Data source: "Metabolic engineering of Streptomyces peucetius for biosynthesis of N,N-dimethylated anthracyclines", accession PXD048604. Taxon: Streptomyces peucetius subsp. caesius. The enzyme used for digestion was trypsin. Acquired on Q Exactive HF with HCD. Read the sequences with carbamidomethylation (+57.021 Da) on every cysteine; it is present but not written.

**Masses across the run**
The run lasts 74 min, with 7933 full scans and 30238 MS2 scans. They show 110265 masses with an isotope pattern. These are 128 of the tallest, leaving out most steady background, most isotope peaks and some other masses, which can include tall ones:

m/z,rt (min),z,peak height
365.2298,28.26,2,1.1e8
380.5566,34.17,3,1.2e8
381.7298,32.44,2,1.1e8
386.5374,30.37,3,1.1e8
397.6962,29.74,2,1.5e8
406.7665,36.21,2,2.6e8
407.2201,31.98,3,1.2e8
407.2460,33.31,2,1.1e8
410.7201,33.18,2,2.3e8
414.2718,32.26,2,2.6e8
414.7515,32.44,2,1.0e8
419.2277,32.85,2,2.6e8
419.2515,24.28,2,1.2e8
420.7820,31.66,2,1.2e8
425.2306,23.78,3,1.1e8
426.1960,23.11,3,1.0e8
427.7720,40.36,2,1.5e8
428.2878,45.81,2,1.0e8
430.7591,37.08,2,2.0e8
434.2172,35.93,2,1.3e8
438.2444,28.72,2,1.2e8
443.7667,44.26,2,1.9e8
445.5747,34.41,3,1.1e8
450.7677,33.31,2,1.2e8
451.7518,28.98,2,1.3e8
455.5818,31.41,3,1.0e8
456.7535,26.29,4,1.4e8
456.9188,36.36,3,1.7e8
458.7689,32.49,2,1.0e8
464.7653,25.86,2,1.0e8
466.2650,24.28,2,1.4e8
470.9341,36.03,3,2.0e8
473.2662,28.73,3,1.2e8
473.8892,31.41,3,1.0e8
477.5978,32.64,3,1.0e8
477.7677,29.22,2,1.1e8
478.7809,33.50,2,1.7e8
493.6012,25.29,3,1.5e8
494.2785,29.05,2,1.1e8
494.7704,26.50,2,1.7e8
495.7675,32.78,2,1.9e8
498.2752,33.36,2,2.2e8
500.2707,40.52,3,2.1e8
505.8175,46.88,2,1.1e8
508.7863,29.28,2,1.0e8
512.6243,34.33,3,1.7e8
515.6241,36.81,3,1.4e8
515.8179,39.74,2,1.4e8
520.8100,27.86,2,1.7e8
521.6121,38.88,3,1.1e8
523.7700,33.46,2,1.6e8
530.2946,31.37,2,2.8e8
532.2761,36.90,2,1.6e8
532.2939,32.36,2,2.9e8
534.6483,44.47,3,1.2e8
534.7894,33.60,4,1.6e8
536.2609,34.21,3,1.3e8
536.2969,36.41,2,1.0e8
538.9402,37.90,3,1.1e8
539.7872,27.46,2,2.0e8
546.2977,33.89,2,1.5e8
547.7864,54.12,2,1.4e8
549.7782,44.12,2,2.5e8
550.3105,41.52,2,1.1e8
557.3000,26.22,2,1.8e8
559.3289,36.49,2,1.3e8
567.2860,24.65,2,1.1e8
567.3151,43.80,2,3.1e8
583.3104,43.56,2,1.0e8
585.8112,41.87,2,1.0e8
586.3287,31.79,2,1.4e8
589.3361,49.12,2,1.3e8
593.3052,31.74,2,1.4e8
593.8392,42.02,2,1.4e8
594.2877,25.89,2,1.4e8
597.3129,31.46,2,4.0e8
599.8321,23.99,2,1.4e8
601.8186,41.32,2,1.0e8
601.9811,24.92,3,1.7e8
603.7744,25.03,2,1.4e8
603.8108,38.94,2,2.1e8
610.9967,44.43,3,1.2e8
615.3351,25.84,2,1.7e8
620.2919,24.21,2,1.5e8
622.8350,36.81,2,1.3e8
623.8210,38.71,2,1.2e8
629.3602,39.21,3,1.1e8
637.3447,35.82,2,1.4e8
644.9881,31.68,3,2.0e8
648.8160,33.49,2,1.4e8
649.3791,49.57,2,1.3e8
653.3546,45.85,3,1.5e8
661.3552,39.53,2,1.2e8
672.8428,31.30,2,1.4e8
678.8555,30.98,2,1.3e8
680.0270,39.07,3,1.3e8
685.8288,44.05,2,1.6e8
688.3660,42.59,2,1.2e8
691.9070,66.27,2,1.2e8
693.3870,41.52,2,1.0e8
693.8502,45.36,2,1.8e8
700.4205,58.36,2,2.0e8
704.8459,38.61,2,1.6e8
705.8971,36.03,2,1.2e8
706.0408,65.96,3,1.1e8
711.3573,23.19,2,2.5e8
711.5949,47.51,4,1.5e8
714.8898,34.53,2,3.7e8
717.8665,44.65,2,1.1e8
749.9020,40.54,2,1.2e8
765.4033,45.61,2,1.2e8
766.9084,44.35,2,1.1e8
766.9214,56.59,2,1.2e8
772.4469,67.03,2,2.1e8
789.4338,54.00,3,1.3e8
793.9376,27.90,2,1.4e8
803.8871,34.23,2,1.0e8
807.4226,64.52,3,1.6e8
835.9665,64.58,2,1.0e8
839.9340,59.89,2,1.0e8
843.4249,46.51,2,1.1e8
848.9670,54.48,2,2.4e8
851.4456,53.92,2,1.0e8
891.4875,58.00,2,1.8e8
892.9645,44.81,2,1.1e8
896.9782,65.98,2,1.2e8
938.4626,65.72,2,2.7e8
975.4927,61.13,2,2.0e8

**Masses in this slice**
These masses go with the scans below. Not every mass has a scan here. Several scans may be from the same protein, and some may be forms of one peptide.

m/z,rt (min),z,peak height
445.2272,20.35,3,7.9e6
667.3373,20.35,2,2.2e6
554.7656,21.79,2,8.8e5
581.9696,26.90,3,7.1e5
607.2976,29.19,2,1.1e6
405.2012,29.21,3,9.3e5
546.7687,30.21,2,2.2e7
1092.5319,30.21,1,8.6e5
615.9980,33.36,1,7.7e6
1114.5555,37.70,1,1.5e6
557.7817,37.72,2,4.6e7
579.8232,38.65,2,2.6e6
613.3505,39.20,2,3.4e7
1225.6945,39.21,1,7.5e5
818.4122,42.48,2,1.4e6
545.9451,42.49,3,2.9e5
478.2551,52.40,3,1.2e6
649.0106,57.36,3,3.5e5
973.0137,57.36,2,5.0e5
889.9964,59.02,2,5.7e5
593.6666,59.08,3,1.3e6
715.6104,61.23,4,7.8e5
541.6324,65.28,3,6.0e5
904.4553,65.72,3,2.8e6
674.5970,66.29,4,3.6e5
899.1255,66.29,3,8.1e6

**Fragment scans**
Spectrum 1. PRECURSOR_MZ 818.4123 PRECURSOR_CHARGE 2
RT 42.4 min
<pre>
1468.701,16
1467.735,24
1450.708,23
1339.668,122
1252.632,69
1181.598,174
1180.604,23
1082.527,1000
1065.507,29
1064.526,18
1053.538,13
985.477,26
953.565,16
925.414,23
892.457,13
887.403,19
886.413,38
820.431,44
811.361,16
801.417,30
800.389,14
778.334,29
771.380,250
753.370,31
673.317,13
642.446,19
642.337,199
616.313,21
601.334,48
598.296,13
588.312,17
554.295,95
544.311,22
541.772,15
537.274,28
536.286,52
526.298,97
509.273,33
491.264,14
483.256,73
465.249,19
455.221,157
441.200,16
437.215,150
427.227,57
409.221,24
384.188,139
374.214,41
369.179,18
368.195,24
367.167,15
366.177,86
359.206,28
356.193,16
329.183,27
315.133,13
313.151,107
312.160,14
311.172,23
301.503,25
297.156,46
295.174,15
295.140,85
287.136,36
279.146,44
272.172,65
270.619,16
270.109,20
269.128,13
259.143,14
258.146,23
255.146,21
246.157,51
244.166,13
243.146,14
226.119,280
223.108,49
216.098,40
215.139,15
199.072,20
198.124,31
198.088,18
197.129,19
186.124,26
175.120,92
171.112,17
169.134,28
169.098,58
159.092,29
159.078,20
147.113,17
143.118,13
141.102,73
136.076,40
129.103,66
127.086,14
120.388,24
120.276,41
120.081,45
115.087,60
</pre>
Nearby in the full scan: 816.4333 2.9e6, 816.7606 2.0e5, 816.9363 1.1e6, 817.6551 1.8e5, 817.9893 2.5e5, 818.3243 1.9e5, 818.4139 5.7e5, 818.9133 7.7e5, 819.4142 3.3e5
Fragment annotation: 175.12 y1, 272.17 y2, 359.21 y3, 642.34 y5, 771.38 y6, 886.41 y7, 985.48 y8, 1082.53 y9, 541.77 y9^2+, 1181.60 y10, 1252.63 y11, 1339.67 y12, 1467.74 y13, 169.10 b2, 297.16 b3, 384.19 b4, 554.30 b6, 255.15 y2-NH3, 753.37 y6-H2O, 1064.53 y9-H2O, 1065.51 y9-NH3, 1450.71 y13-NH3, 279.15 b3-H2O, 366.18 b4-H2O, 437.22 b5-H2O, 536.29 b6-H2O, 141.10 a2, 356.19 a4, 526.30 a6, 143.12 internal-AV-CO, 159.08 internal-SA, 169.13 internal-VP-CO, 171.11 internal-AV, 197.13 internal-VP, 198.09 internal-QS-H2O, 198.12 internal-PQ-CO, 216.10 internal-QS, 226.12 internal-PQ, 258.15 internal-SAV, 269.13 internal-QSA-H2O, 287.14 internal-QSA, 295.14 internal-PQS-H2O, 313.15 internal-PQS, 441.20 internal-PVDE, 483.26 internal-PQSAV, 159.09 imm(W)
First choice: APQSAVPVDEPWSPR
Confidence: high, 99%

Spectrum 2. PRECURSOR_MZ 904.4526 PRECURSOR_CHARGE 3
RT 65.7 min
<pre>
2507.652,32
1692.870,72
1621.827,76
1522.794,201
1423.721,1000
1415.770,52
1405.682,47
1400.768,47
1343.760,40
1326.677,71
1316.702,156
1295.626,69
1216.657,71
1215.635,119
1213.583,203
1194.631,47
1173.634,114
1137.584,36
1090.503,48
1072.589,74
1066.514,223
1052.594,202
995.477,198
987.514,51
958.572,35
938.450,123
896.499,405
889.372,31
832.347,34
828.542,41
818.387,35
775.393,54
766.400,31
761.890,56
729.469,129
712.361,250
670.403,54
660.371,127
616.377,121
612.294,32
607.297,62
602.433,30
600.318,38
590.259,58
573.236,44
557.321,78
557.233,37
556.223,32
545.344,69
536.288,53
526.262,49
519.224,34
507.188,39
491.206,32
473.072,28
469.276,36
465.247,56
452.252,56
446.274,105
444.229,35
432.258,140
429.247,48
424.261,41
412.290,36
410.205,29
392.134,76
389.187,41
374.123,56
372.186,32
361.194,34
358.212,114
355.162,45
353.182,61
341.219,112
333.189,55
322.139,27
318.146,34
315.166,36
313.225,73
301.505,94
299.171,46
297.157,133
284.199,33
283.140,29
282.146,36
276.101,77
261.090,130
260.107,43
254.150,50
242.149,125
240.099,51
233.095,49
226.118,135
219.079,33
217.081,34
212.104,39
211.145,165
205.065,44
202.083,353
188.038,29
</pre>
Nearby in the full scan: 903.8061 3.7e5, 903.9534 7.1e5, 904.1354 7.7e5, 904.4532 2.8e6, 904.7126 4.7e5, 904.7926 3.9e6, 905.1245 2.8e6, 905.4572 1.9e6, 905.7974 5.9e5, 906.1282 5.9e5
Fragment annotation: 432.26 y3, 660.37 y5, 775.39 y6, 938.45 y7, 995.48 y8, 1066.51 y9, 1213.58 y10, 607.30 y10^2+, 1326.68 y11, 1423.72 y12, 712.36 y12^2+, 1522.79 y13, 761.89 y13^2+, 1621.83 y14, 1692.87 y15, 202.08 b2, 315.17 b3, 372.19 b4, 519.22 b5, 590.26 b6, 1090.50 b11, 987.51 y18-NH3^2+, 297.16 b3-H2O, 355.16 b4-NH3, 526.26 b6-CH4SO, 573.24 b6-NH3, 832.35 b8-NH3, 205.07 internal-GM[Oxidation], 211.15 internal-PL, 219.08 internal-M[Oxidation]A, 242.15 internal-GLA, 260.11 internal-MQ, 276.10 internal-GM[Oxidation]A, 299.17 internal-QGL, 318.15 internal-LGM[Oxidation], 341.22 internal-GLAV, 358.21 internal-PLF, 389.19 internal-LGM[Oxidation]A, 429.25 internal-PLFA
First choice: SNLGM[Oxidation]AMQGLAVVPLFAGYDIDREK
Confidence: fairly high, 90%
Source protein: Proteasome subunit beta (prcB, A0ABY6I5F2)

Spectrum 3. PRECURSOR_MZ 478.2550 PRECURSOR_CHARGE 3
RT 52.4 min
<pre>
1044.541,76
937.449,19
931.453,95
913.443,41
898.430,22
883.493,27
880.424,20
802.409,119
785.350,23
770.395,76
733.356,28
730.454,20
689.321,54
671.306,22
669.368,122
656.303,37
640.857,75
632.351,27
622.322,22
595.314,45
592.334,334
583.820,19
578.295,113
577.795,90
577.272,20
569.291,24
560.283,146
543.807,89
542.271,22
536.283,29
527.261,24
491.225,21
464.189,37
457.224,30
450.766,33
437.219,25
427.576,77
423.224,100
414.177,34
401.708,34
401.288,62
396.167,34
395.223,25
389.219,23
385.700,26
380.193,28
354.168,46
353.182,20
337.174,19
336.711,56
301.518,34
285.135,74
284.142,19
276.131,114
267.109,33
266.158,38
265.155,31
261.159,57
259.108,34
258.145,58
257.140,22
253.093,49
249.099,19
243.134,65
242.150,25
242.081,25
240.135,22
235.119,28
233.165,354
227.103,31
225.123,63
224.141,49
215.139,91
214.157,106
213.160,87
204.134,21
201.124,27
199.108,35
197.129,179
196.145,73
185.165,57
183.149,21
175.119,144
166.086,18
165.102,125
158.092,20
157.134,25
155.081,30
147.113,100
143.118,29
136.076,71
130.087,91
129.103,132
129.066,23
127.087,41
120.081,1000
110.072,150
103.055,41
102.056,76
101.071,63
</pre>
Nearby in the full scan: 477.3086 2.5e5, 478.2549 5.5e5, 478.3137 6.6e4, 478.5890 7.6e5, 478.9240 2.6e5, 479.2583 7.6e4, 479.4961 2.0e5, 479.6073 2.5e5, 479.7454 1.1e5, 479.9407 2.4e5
Fragment annotation: 147.11 y1, 423.22 y3, 560.28 y4, 689.32 y5, 802.41 y6, 401.71 y6^2+, 931.45 y7, 1044.54 y8, 261.16 b2, 389.22 b3, 129.10 y1-H2O, 130.09 y1-NH3, 258.15 y2-H2O, 542.27 y4-H2O, 913.44 y7-H2O, 457.22 y7-H2O^2+, 577.80 y9-H2O^2+, 233.17 a2, 214.16 internal-QL-CO, 215.14 internal-LE-CO, 225.12 internal-LE-H2O, 242.15 internal-QL, 243.13 internal-LE, 249.10 internal-EH-H2O, 257.14 internal-HF-CO, 267.11 internal-EH, 285.14 internal-HF, 380.19 internal-LEH, 396.17 internal-EHF-H2O, 414.18 internal-EHF, 527.26 internal-LEHF, 101.07 imm(Q), 102.06 imm(E), 110.07 imm(H), 120.08 imm(F), 578.30 y9-H2O^2+ isotope
First choice: LFQLELEHFEK
Confidence: high, 99%
Source protein: Proteasome subunit beta (prcB, A0ABY6I5F2)

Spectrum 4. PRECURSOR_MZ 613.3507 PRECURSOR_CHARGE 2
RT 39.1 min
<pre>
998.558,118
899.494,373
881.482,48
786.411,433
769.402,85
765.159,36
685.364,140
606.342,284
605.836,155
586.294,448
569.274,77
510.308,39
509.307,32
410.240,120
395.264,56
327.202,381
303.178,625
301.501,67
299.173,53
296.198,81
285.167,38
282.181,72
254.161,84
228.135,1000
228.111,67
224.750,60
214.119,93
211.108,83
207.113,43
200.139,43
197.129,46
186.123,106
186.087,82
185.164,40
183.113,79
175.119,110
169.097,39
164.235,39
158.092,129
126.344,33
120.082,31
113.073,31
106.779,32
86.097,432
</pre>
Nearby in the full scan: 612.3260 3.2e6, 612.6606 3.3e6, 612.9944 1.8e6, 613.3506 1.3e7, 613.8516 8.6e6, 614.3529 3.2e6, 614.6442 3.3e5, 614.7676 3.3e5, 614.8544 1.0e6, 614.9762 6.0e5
Fragment annotation: 175.12 y1, 303.18 y2, 586.29 y5, 685.36 y6, 786.41 y7, 899.49 y8, 998.56 y9, 228.14 b2, 327.20 b3, 158.09 y1-NH3, 285.17 y2-H2O, 569.27 y5-NH3, 881.48 y8-H2O, 211.11 b2-NH3, 200.14 a2, 169.10 internal-PA, 186.12 internal-NV-CO, 197.13 internal-VP, 214.12 internal-NV, 86.10 imm(L/I)
First choice: INVLTVPADQR
Confidence: high, 99%

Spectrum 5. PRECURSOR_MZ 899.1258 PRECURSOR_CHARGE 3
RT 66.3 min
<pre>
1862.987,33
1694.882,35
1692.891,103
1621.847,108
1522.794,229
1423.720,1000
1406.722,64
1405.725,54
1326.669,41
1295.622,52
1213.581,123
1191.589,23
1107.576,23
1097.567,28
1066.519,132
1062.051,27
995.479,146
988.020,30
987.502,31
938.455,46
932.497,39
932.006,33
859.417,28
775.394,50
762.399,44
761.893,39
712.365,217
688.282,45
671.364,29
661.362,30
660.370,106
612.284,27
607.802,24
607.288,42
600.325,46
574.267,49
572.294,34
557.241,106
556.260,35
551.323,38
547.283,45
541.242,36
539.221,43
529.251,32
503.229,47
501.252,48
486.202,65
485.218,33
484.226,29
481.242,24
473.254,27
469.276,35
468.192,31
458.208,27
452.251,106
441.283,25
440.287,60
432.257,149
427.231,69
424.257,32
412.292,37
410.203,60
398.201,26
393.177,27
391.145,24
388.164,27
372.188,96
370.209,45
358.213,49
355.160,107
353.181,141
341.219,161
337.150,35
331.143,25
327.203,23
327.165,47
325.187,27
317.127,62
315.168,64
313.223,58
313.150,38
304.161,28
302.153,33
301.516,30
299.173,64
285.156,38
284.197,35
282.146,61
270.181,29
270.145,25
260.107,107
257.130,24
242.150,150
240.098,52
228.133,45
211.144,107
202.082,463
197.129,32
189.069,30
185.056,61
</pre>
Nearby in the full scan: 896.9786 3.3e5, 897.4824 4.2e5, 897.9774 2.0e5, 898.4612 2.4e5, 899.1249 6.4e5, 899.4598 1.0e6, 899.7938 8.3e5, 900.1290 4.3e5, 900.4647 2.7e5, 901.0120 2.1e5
Relative to scan 2, the neutral mass is about 15.98 Da lighter. Recurring here: scan 2's y10^2+, y11, y12, y12^2+, y13, y13^2+, y14 and y15. Shifted by that mass: that scan's b6 to 574.27.
Fragment annotation: 432.26 y3, 547.28 y4, 660.37 y5, 775.39 y6, 938.46 y7, 995.48 y8, 1066.52 y9, 1213.58 y10, 607.29 y10^2+, 1326.67 y11, 1423.72 y12, 712.37 y12^2+, 1522.79 y13, 761.89 y13^2+, 1621.85 y14, 1692.89 y15, 1862.99 y17, 932.01 y17^2+, 202.08 b2, 315.17 b3, 372.19 b4, 503.23 b5, 574.27 b6, 1405.73 y12-H2O, 185.06 b2-NH3, 355.16 b4-NH3, 485.22 b5-H2O, 486.20 b5-NH3, 556.26 b6-H2O, 557.24 b6-NH3, 688.28 b7-NH3, 189.07 internal-GM, 197.13 internal-VP, 211.14 internal-PL, 228.13 internal-NL, 242.15 internal-GLA, 260.11 internal-MQ, 270.18 internal-AVV, 284.20 internal-LAV, 285.16 internal-NLG, 299.17 internal-QGL, 302.15 internal-LGM, 317.13 internal-MQG, 331.14 internal-AMQ, 341.22 internal-GLAV, 358.21 internal-PLF, 370.21 internal-QGLA, 388.16 internal-AMQG, 391.15 internal-GMAM, 762.40 y13^2+ isotope, 1406.72 y12-H2O isotope
First choice: SNLGMAMQGLAVVPLFAGYDIDREK
Confidence: high, 99%
Source protein: Proteasome subunit beta (prcB, A0ABY6I5F2)

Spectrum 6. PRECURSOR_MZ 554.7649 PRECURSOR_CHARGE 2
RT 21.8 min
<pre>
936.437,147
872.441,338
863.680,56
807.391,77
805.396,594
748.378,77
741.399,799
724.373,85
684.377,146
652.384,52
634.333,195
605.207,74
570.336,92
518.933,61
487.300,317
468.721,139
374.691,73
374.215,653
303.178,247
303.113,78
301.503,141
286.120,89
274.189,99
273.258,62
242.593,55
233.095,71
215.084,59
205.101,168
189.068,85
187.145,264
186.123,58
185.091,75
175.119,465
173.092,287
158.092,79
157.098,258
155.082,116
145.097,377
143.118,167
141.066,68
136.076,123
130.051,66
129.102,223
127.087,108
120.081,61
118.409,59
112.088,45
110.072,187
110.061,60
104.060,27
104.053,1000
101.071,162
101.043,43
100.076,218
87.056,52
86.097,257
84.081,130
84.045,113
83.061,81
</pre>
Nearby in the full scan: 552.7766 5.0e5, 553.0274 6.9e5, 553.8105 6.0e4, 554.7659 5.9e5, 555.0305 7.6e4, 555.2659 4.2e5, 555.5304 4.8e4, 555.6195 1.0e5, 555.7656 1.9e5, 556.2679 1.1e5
Fragment annotation: 175.12 y1, 303.18 y2, 374.22 y3, 487.30 y4, 634.33 y5, 748.38 y6, 374.69 y6^2+, 805.40 y7, 936.44 y8, 468.72 y8^2+, 173.09 b2, 158.09 y1-NH3, 570.34 y5-CH4SO, 684.38 y6-CH4SO, 741.40 y7-CH4SO, 872.44 y8-CH4SO, 155.08 b2-H2O, 286.12 b3-H2O, 605.21 b6-NH3, 145.10 a2, 189.07 internal-MG, 205.10 internal-TM-CO, 215.08 internal-TM-H2O, 233.10 internal-TM, 303.11 internal-MGN, 84.05 imm(Q-NH3), 86.10 imm(L/I), 87.06 imm(N), 101.07 imm(Q), 104.05 imm(M), 112.09 imm(R-NH3)
First choice: ATMGNM[Oxidation]IAQR
Confidence: high, 99%
Source protein: Proteasome subunit beta (prcB, A0ABY6I5F2)

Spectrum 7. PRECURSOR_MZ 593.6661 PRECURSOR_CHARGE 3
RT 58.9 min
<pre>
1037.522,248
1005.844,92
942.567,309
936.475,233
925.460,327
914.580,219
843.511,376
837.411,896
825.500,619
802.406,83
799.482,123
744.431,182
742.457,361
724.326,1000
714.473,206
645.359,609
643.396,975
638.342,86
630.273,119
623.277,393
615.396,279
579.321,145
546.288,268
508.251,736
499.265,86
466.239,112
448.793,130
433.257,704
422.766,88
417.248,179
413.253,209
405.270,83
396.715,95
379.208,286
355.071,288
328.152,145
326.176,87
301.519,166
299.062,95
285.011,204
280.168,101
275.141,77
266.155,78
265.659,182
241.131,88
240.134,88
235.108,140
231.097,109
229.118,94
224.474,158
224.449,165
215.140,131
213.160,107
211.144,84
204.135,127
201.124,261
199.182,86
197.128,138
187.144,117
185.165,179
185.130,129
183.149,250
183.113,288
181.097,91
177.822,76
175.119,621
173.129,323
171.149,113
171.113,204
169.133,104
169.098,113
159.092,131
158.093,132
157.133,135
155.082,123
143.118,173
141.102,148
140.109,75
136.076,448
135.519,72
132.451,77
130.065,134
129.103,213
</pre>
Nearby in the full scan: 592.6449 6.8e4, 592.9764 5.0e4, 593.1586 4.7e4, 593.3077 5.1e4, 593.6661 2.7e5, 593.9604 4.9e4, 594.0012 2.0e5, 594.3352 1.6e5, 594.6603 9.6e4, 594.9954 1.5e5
Fragment annotation: 175.12 y1, 379.21 y3, 508.25 y4, 623.28 y5, 724.33 y6, 837.41 y7, 936.48 y8, 1037.52 y9, 433.26 b3, 265.66 b4^2+, 643.40 b5, 742.46 b6, 843.51 b7, 942.57 b8, 158.09 y1-NH3, 825.50 b7-H2O, 413.25 b7-H2O^2+, 615.40 a5, 914.58 a8, 173.13 internal-VT-CO, 183.11 internal-VT-H2O, 183.15 internal-PI-CO, 185.17 internal-IV-CO, 187.14 internal-IT-CO, 201.12 internal-VT, 211.14 internal-PI, 213.16 internal-IV, 215.14 internal-IT, 136.08 imm(Y)
First choice: RIYPIVTVITDEGFR
Confidence: high, 99%
Source protein: Proteasome subunit beta (prcB, A0ABY6I5F2)
Another precursor seems to contribute: VPVPTGSATDLVVELER (3+), giving 197.13 b2, 417.25 y3, 546.29 y4, 645.36 y5, 925.46 b10

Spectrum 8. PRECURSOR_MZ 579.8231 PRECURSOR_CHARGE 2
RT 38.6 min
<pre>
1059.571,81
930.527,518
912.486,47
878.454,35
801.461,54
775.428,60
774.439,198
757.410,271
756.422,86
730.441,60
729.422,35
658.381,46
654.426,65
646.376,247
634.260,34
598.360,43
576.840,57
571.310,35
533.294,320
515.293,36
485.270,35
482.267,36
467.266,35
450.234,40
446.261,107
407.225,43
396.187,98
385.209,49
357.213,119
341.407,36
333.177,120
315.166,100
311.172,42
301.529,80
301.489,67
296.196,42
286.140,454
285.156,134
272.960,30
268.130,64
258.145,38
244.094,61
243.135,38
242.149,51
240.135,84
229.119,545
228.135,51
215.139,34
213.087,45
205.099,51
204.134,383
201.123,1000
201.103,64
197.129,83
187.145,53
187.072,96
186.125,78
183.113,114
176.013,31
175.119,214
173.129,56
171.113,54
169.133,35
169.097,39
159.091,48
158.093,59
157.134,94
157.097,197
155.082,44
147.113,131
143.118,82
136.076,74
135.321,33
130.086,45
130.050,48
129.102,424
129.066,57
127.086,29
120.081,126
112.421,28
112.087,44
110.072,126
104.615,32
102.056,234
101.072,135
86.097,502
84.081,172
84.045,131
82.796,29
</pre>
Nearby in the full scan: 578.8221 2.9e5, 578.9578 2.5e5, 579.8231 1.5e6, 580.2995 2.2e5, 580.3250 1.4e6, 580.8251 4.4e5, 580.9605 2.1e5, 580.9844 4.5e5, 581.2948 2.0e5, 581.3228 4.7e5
Fragment annotation: 147.11 y1, 204.13 y2, 333.18 y3, 446.26 y4, 533.29 y5, 646.38 y6, 774.44 y7, 930.53 y9, 1059.57 y10, 229.12 b2, 286.14 b3, 385.21 b4, 129.10 y1-H2O, 130.09 y1-NH3, 186.13 y2-H2O, 315.17 y3-H2O, 756.42 y7-H2O, 757.41 y7-NH3, 268.13 b3-H2O, 201.12 a2, 258.15 a3, 357.21 a4, 571.31 precursor-NH3^2+, 157.10 internal-GV, 187.07 internal-EG, 215.14 internal-LE-CO, 228.14 internal-VQ, 242.15 internal-QL, 243.14 internal-LE, 285.16 internal-GVQ, 84.05 imm(E-H2O), 84.08 imm(K-NH3), 86.10 imm(L/I), 101.07 imm(Q), 102.06 imm(E)
First choice: VEGVQLSLEGK
Confidence: high, 99%
Source protein: Proteasome subunit beta (prcB, A0ABY6I5F2)

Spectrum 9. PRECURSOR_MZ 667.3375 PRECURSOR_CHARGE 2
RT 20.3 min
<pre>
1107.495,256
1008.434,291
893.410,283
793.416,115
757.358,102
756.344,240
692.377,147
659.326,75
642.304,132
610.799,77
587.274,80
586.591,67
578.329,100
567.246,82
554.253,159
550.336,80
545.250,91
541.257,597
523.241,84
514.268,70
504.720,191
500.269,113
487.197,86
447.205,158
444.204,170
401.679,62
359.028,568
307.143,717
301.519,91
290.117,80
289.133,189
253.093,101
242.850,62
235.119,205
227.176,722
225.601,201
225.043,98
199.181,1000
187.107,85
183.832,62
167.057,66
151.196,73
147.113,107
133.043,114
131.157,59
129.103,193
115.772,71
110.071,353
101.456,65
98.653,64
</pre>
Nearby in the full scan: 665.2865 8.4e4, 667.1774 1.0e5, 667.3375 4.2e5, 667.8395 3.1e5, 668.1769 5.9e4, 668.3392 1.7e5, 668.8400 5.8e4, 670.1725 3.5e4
Fragment annotation: 147.11 y1, 307.14 y2, 444.20 y3, 541.26 y4, 642.30 y5, 756.34 y6, 893.41 y7, 447.21 y7^2+, 1008.43 y8, 504.72 y8^2+, 1107.50 y9, 554.25 y9^2+, 610.80 y10^2+, 227.18 b2, 578.33 b5, 692.38 b6, 793.42 b7, 514.27 b9^2+, 129.10 y1-H2O, 289.13 y2-H2O, 290.12 y2-NH3, 545.25 y9-H2O^2+, 199.18 a2, 550.34 a5, 235.12 internal-PH, 253.09 internal-DH, 110.07 imm(H), 133.04 imm(C(cam))
First choice: LLVDHNTPHCK
Confidence: high, 99%

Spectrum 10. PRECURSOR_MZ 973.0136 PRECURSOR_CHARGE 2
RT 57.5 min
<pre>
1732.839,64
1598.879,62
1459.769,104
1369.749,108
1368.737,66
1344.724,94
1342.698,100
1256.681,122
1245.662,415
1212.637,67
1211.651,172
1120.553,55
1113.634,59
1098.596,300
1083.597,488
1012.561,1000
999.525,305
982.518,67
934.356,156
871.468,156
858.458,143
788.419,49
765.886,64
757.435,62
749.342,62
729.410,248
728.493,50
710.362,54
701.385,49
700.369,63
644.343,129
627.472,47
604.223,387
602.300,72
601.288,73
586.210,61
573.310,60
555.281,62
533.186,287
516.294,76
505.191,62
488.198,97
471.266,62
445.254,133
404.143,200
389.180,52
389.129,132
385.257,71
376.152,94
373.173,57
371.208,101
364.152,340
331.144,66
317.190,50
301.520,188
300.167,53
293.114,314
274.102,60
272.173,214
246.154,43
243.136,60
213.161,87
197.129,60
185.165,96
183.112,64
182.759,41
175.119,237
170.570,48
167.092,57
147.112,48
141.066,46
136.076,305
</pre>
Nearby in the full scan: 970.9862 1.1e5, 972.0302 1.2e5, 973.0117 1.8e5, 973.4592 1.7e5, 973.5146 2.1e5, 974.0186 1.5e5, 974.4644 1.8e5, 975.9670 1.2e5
Fragment annotation: 175.12 y1, 246.15 y2, 317.19 y3, 445.25 y5, 573.31 y6, 644.34 y7, 757.44 y8, 871.47 y9, 999.53 y10, 1098.60 y11, 1245.66 y12, 1344.72 y13, 1459.77 y14, 765.89 y15^2+, 1732.84 y17, 213.16 b2, 601.29 b6, 300.17 y3-NH3, 371.21 y4-NH3, 982.52 y10-NH3, 185.17 a2, 274.10 internal-SDA, 389.13 internal-SDAD
First choice: LVSDADVFVQNLAQGAAAR
Confidence: high, 99%

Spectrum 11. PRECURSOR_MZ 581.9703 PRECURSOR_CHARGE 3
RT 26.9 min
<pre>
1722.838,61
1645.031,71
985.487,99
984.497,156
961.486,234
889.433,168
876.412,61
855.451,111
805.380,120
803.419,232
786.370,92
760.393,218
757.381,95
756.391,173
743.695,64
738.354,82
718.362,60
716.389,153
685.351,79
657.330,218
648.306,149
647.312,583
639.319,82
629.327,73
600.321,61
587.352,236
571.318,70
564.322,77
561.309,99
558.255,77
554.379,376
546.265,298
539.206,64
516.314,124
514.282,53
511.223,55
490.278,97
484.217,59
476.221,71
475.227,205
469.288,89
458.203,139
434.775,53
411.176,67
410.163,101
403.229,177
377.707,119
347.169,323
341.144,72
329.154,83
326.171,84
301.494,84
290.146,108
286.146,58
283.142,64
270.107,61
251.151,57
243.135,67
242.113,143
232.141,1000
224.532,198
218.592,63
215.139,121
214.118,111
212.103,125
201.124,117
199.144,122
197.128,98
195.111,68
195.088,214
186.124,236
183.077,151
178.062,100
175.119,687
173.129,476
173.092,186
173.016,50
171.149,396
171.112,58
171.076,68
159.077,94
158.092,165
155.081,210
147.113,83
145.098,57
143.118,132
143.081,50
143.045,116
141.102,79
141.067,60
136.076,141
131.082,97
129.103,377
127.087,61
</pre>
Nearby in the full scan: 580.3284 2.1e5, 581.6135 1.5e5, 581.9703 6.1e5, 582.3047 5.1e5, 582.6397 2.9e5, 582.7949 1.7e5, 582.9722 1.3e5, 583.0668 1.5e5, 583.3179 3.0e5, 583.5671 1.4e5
Fragment annotation: 175.12 y1, 232.14 y2, 347.17 y3, 475.23 y4, 546.27 y5, 647.31 y6, 760.39 y7, 889.43 y8, 199.14 b2, 756.39 b8, 855.45 b9, 984.50 b10, 158.09 y1-NH3, 458.20 y4-NH3, 171.15 a2
First choice: VVGKDAEGVEITAQN[Deamidated]GR
Confidence: high, 99%

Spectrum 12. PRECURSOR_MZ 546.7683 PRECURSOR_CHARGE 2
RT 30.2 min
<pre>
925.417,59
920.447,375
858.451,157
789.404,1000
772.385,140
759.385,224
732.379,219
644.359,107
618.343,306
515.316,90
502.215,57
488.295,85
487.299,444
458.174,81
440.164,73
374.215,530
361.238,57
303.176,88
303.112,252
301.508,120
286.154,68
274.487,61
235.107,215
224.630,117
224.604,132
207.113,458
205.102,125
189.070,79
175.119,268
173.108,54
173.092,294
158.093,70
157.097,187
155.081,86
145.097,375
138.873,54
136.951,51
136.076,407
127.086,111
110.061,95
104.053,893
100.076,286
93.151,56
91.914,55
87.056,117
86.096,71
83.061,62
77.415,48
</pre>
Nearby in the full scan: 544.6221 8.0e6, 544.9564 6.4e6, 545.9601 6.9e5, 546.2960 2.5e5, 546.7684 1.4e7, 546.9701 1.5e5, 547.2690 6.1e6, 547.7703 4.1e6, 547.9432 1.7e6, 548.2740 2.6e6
Relative to scan 6, this peptide measures about 15.99 Da lighter. Recurring here: that scan's b2, y1, y2, y3 and y4. Moved by the same mass: scan 6's y5 to 618.34, y6 to 732.38, y7 to 789.40, y8 to 920.45.
Fragment annotation: 175.12 y1, 303.18 y2, 374.22 y3, 487.30 y4, 618.34 y5, 732.38 y6, 789.40 y7, 920.45 y8, 173.09 b2, 158.09 y1-NH3, 286.15 y2-NH3, 772.39 y7-NH3, 155.08 b2-H2O, 458.17 b5-NH3, 145.10 a2, 189.07 internal-MG, 303.11 internal-MGN, 86.10 imm(L/I), 87.06 imm(N), 104.05 imm(M)
First choice: ATMGNMIAQR
Confidence: high, 99%
Source protein: Proteasome subunit beta (prcB, A0ABY6I5F2)

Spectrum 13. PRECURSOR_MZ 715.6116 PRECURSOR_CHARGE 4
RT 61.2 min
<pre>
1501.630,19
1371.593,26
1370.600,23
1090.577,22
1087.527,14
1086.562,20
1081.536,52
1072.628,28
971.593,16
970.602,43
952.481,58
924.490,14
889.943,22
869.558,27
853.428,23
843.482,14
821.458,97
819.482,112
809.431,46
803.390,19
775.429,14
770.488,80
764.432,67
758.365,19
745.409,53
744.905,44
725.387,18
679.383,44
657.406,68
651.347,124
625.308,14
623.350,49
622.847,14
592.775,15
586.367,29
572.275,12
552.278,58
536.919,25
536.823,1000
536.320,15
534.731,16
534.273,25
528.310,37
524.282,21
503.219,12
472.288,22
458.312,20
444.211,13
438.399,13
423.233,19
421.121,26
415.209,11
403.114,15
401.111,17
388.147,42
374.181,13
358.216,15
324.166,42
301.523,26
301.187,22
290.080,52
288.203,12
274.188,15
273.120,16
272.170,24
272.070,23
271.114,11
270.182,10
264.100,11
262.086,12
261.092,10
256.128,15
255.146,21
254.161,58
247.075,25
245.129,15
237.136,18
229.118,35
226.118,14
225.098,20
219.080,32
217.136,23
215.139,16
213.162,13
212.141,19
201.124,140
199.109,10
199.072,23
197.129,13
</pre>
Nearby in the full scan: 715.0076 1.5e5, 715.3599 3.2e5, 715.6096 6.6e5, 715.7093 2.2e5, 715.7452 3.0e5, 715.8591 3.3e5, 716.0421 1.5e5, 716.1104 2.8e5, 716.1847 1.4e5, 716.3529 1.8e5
Fragment annotation: 272.17 y2, 472.29 y4, 819.48 y7, 1072.63 y9, 536.82 y9^2+, 358.22 y9^3+, 622.85 y11^2+, 679.38 y12^2+, 744.91 y13^2+, 809.43 y14^2+, 229.12 b2, 552.28 b5, 651.35 b6, 764.43 b7, 821.46 b8, 952.48 b9, 1081.54 b10, 1370.60 b12, 1501.63 b13, 254.16 y2-H2O, 255.15 y2-NH3, 528.31 y9-NH3^2+, 534.27 b5-H2O, 201.12 a2, 524.28 a5, 623.35 a6, 924.49 a9, 213.16 internal-IV, 217.14 internal-ML-CO, 225.10 internal-SH, 237.14 internal-HV, 245.13 internal-ML, 261.09 internal-ME, 262.09 internal-EC-CO, 270.18 internal-VIG, 272.07 internal-EC-H2O, 290.08 internal-EC, 324.17 internal-VSH, 421.12 internal-MEC, 423.23 internal-VSHV, 745.41 y13^2+ isotope, 1371.59 b12 isotope
First choice: DIVSHVIGMECEMLGDPRPIHSLPR with an M+1 precursor
Confidence: high, 99%

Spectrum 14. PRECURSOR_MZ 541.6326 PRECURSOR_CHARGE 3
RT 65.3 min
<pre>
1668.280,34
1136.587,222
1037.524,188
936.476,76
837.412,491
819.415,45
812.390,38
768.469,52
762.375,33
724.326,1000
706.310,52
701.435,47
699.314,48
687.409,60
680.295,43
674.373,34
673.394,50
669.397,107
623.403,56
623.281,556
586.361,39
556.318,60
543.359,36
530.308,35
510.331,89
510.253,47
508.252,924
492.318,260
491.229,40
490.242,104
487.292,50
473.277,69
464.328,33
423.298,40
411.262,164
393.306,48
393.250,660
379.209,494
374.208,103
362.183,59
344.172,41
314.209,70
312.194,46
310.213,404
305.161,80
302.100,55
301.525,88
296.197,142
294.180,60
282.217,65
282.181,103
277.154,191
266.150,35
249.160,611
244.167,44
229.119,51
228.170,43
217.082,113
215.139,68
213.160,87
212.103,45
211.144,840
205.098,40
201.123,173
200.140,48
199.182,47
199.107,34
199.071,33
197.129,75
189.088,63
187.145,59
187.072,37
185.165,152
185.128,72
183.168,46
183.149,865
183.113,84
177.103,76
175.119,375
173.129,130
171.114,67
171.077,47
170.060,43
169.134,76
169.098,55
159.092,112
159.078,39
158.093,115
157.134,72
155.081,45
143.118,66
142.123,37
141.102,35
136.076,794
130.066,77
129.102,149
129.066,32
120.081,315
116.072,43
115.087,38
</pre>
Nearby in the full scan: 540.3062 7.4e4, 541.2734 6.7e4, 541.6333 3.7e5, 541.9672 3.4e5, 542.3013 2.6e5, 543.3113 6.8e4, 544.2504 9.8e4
Against scan 7, the neutral mass is about 156.10 Da lighter. Shared peaks include that scan's y1, y3, y4, y5, y6, y7, y8 and y9. Moved by the same mass: that scan's b3 to 277.15 (b2 here), b5 to 487.29 (b4 here), b6 to 586.36 (b5 here), b7 to 687.41 (b6 here).
Fragment annotation: 175.12 y1, 379.21 y3, 508.25 y4, 623.28 y5, 724.33 y6, 837.41 y7, 936.48 y8, 1037.52 y9, 1136.59 y10, 277.15 b2, 374.21 b3, 487.29 b4, 586.36 b5, 687.41 b6, 158.09 y1-NH3, 305.16 y2-NH3, 362.18 y3-NH3, 490.24 y4-H2O, 491.23 y4-NH3, 706.31 y6-H2O, 669.40 b6-H2O, 768.47 b7-H2O, 249.16 a2, 159.08 internal-EG-CO, 173.13 internal-VT-CO, 177.10 internal-GF-CO, 183.11 internal-VT-H2O, 183.15 internal-PI-CO, 185.17 internal-IV-CO, 187.07 internal-EG, 187.15 internal-IT-CO, 189.09 internal-TD-CO, 197.13 internal-IT-H2O, 199.07 internal-TD-H2O, 201.12 internal-VT, 205.10 internal-GF, 211.14 internal-PI, 213.16 internal-IV, 215.14 internal-IT, 217.08 internal-TD, 296.20 internal-IVT-H2O, 302.10 internal-DEG, 310.21 internal-PIV, 314.21 internal-IVT, 411.26 internal-PIVT, 473.28 internal-YPIV, 510.33 internal-PIVTV, 120.08 imm(F), 136.08 imm(Y)
First choice: IYPIVTVITDEGFR
Confidence: high, 99%
Source protein: Proteasome subunit beta (prcB, A0ABY6I5F2)

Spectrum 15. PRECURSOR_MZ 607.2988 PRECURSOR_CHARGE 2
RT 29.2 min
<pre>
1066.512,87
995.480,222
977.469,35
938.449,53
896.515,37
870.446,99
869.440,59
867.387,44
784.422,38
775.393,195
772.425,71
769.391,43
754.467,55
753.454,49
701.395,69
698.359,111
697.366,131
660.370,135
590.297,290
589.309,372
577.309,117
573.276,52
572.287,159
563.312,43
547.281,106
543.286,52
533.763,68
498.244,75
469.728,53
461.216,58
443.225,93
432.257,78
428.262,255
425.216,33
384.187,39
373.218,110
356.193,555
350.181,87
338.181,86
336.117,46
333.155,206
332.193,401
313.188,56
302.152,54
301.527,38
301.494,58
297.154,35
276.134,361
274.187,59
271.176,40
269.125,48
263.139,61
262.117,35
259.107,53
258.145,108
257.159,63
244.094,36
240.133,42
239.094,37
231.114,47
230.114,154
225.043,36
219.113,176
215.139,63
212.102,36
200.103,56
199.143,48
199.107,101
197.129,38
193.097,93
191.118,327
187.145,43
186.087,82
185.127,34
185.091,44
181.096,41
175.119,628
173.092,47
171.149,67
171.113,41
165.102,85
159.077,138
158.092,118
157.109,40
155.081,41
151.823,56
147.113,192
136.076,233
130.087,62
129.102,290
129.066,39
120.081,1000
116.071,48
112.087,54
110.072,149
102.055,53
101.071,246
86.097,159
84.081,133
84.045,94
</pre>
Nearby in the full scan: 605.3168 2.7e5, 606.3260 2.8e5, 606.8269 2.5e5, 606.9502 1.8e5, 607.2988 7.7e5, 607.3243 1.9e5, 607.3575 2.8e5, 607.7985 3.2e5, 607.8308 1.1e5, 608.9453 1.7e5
Relative to scan 5, the neutral mass is about 1481.77 Da lighter. Recurring here: that scan's y3, y4, y5, y6, y8 and y9.
Fragment annotation: 147.11 y1, 432.26 y3, 547.28 y4, 660.37 y5, 775.39 y6, 995.48 y8, 498.24 y8^2+, 1066.51 y9, 533.76 y9^2+, 219.11 b2, 276.13 b3, 469.73 b8^2+, 129.10 y1-H2O, 130.09 y1-NH3, 258.15 y2-H2O, 977.47 y8-H2O, 191.12 a2, 336.12 internal-GYD, 84.05 imm(E-H2O), 84.08 imm(K-NH3), 86.10 imm(L/I), 102.06 imm(E), 112.09 imm(R-NH3), 120.08 imm(F), 136.08 imm(Y)
First choice: FAGYDIDREK
Confidence: high, 99%
Source protein: Proteasome subunit beta (prcB, A0ABY6I5F2)

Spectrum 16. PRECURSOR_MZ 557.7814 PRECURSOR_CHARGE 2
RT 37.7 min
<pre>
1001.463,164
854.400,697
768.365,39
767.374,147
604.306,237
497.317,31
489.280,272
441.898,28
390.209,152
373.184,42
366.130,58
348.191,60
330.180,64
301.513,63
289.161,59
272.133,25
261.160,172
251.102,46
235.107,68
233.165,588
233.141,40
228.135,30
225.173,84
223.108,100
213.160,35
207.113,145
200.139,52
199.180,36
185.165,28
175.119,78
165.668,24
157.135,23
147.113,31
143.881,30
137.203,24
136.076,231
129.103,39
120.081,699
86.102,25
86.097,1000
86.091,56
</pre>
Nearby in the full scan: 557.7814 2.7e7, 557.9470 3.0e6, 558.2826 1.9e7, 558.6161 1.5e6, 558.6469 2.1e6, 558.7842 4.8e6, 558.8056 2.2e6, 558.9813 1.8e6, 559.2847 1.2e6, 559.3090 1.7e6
Fragment annotation: 175.12 y1, 289.16 y3, 390.21 y4, 489.28 y5, 604.31 y6, 767.37 y7, 854.40 y8, 1001.46 y9, 261.16 b2, 348.19 b3, 272.13 y3-NH3, 373.18 y4-NH3, 330.18 b3-H2O, 233.17 a2, 207.11 internal-FS-CO, 223.11 internal-SY-CO, 235.11 internal-FS, 251.10 internal-SY, 366.13 internal-SYD, 86.10 imm(L/I), 120.08 imm(F), 136.08 imm(Y)
First choice: IFSYDVTGGR
Confidence: high, 99%
Source protein: Proteasome subunit beta (prcB, A0ABY6I5F2)

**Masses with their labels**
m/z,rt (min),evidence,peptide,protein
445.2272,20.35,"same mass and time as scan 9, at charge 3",LLVDHNTPHCK,-
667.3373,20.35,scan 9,LLVDHNTPHCK,-
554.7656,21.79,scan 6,ATMGNM[Oxidation]IAQR,prcB
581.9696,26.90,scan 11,VVGKDAEGVEITAQN[Deamidated]GR,-
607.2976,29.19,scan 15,FAGYDIDREK,prcB
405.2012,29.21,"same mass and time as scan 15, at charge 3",FAGYDIDREK,prcB
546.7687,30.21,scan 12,ATMGNMIAQR,prcB
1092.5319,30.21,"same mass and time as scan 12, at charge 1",ATMGNMIAQR,prcB
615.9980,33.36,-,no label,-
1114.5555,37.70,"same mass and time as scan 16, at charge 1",IFSYDVTGGR,prcB
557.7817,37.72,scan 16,IFSYDVTGGR,prcB
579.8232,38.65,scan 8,VEGVQLSLEGK,prcB
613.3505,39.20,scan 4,INVLTVPADQR,-
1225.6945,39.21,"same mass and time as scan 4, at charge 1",INVLTVPADQR,-
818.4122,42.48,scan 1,APQSAVPVDEPWSPR,-
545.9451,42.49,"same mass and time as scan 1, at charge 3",APQSAVPVDEPWSPR,-
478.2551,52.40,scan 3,LFQLELEHFEK,prcB
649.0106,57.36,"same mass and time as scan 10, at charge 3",LVSDADVFVQNLAQGAAAR,-
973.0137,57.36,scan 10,LVSDADVFVQNLAQGAAAR,-
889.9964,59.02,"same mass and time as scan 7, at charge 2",RIYPIVTVITDEGFR,prcB
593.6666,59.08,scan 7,RIYPIVTVITDEGFR,prcB
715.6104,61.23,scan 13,DIVSHVIGMECEMLGDPRPIHSLPR with an M+1 precursor,-
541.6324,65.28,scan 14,IYPIVTVITDEGFR,prcB
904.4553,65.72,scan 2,SNLGM[Oxidation]AMQGLAVVPLFAGYDIDREK,prcB
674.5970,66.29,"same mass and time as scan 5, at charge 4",SNLGMAMQGLAVVPLFAGYDIDREK,prcB
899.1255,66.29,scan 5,SNLGMAMQGLAVVPLFAGYDIDREK,prcB

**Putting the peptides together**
- Scans 2, 3, 5, 6, 7, 8, 12, 14, 15 and 16: 8 peptides of Proteasome subunit beta (prcB, A0ABY6I5F2). These scans cover residues 73-82, 111-132, 142-166, 169-178 and 237-251 of its 281 residues.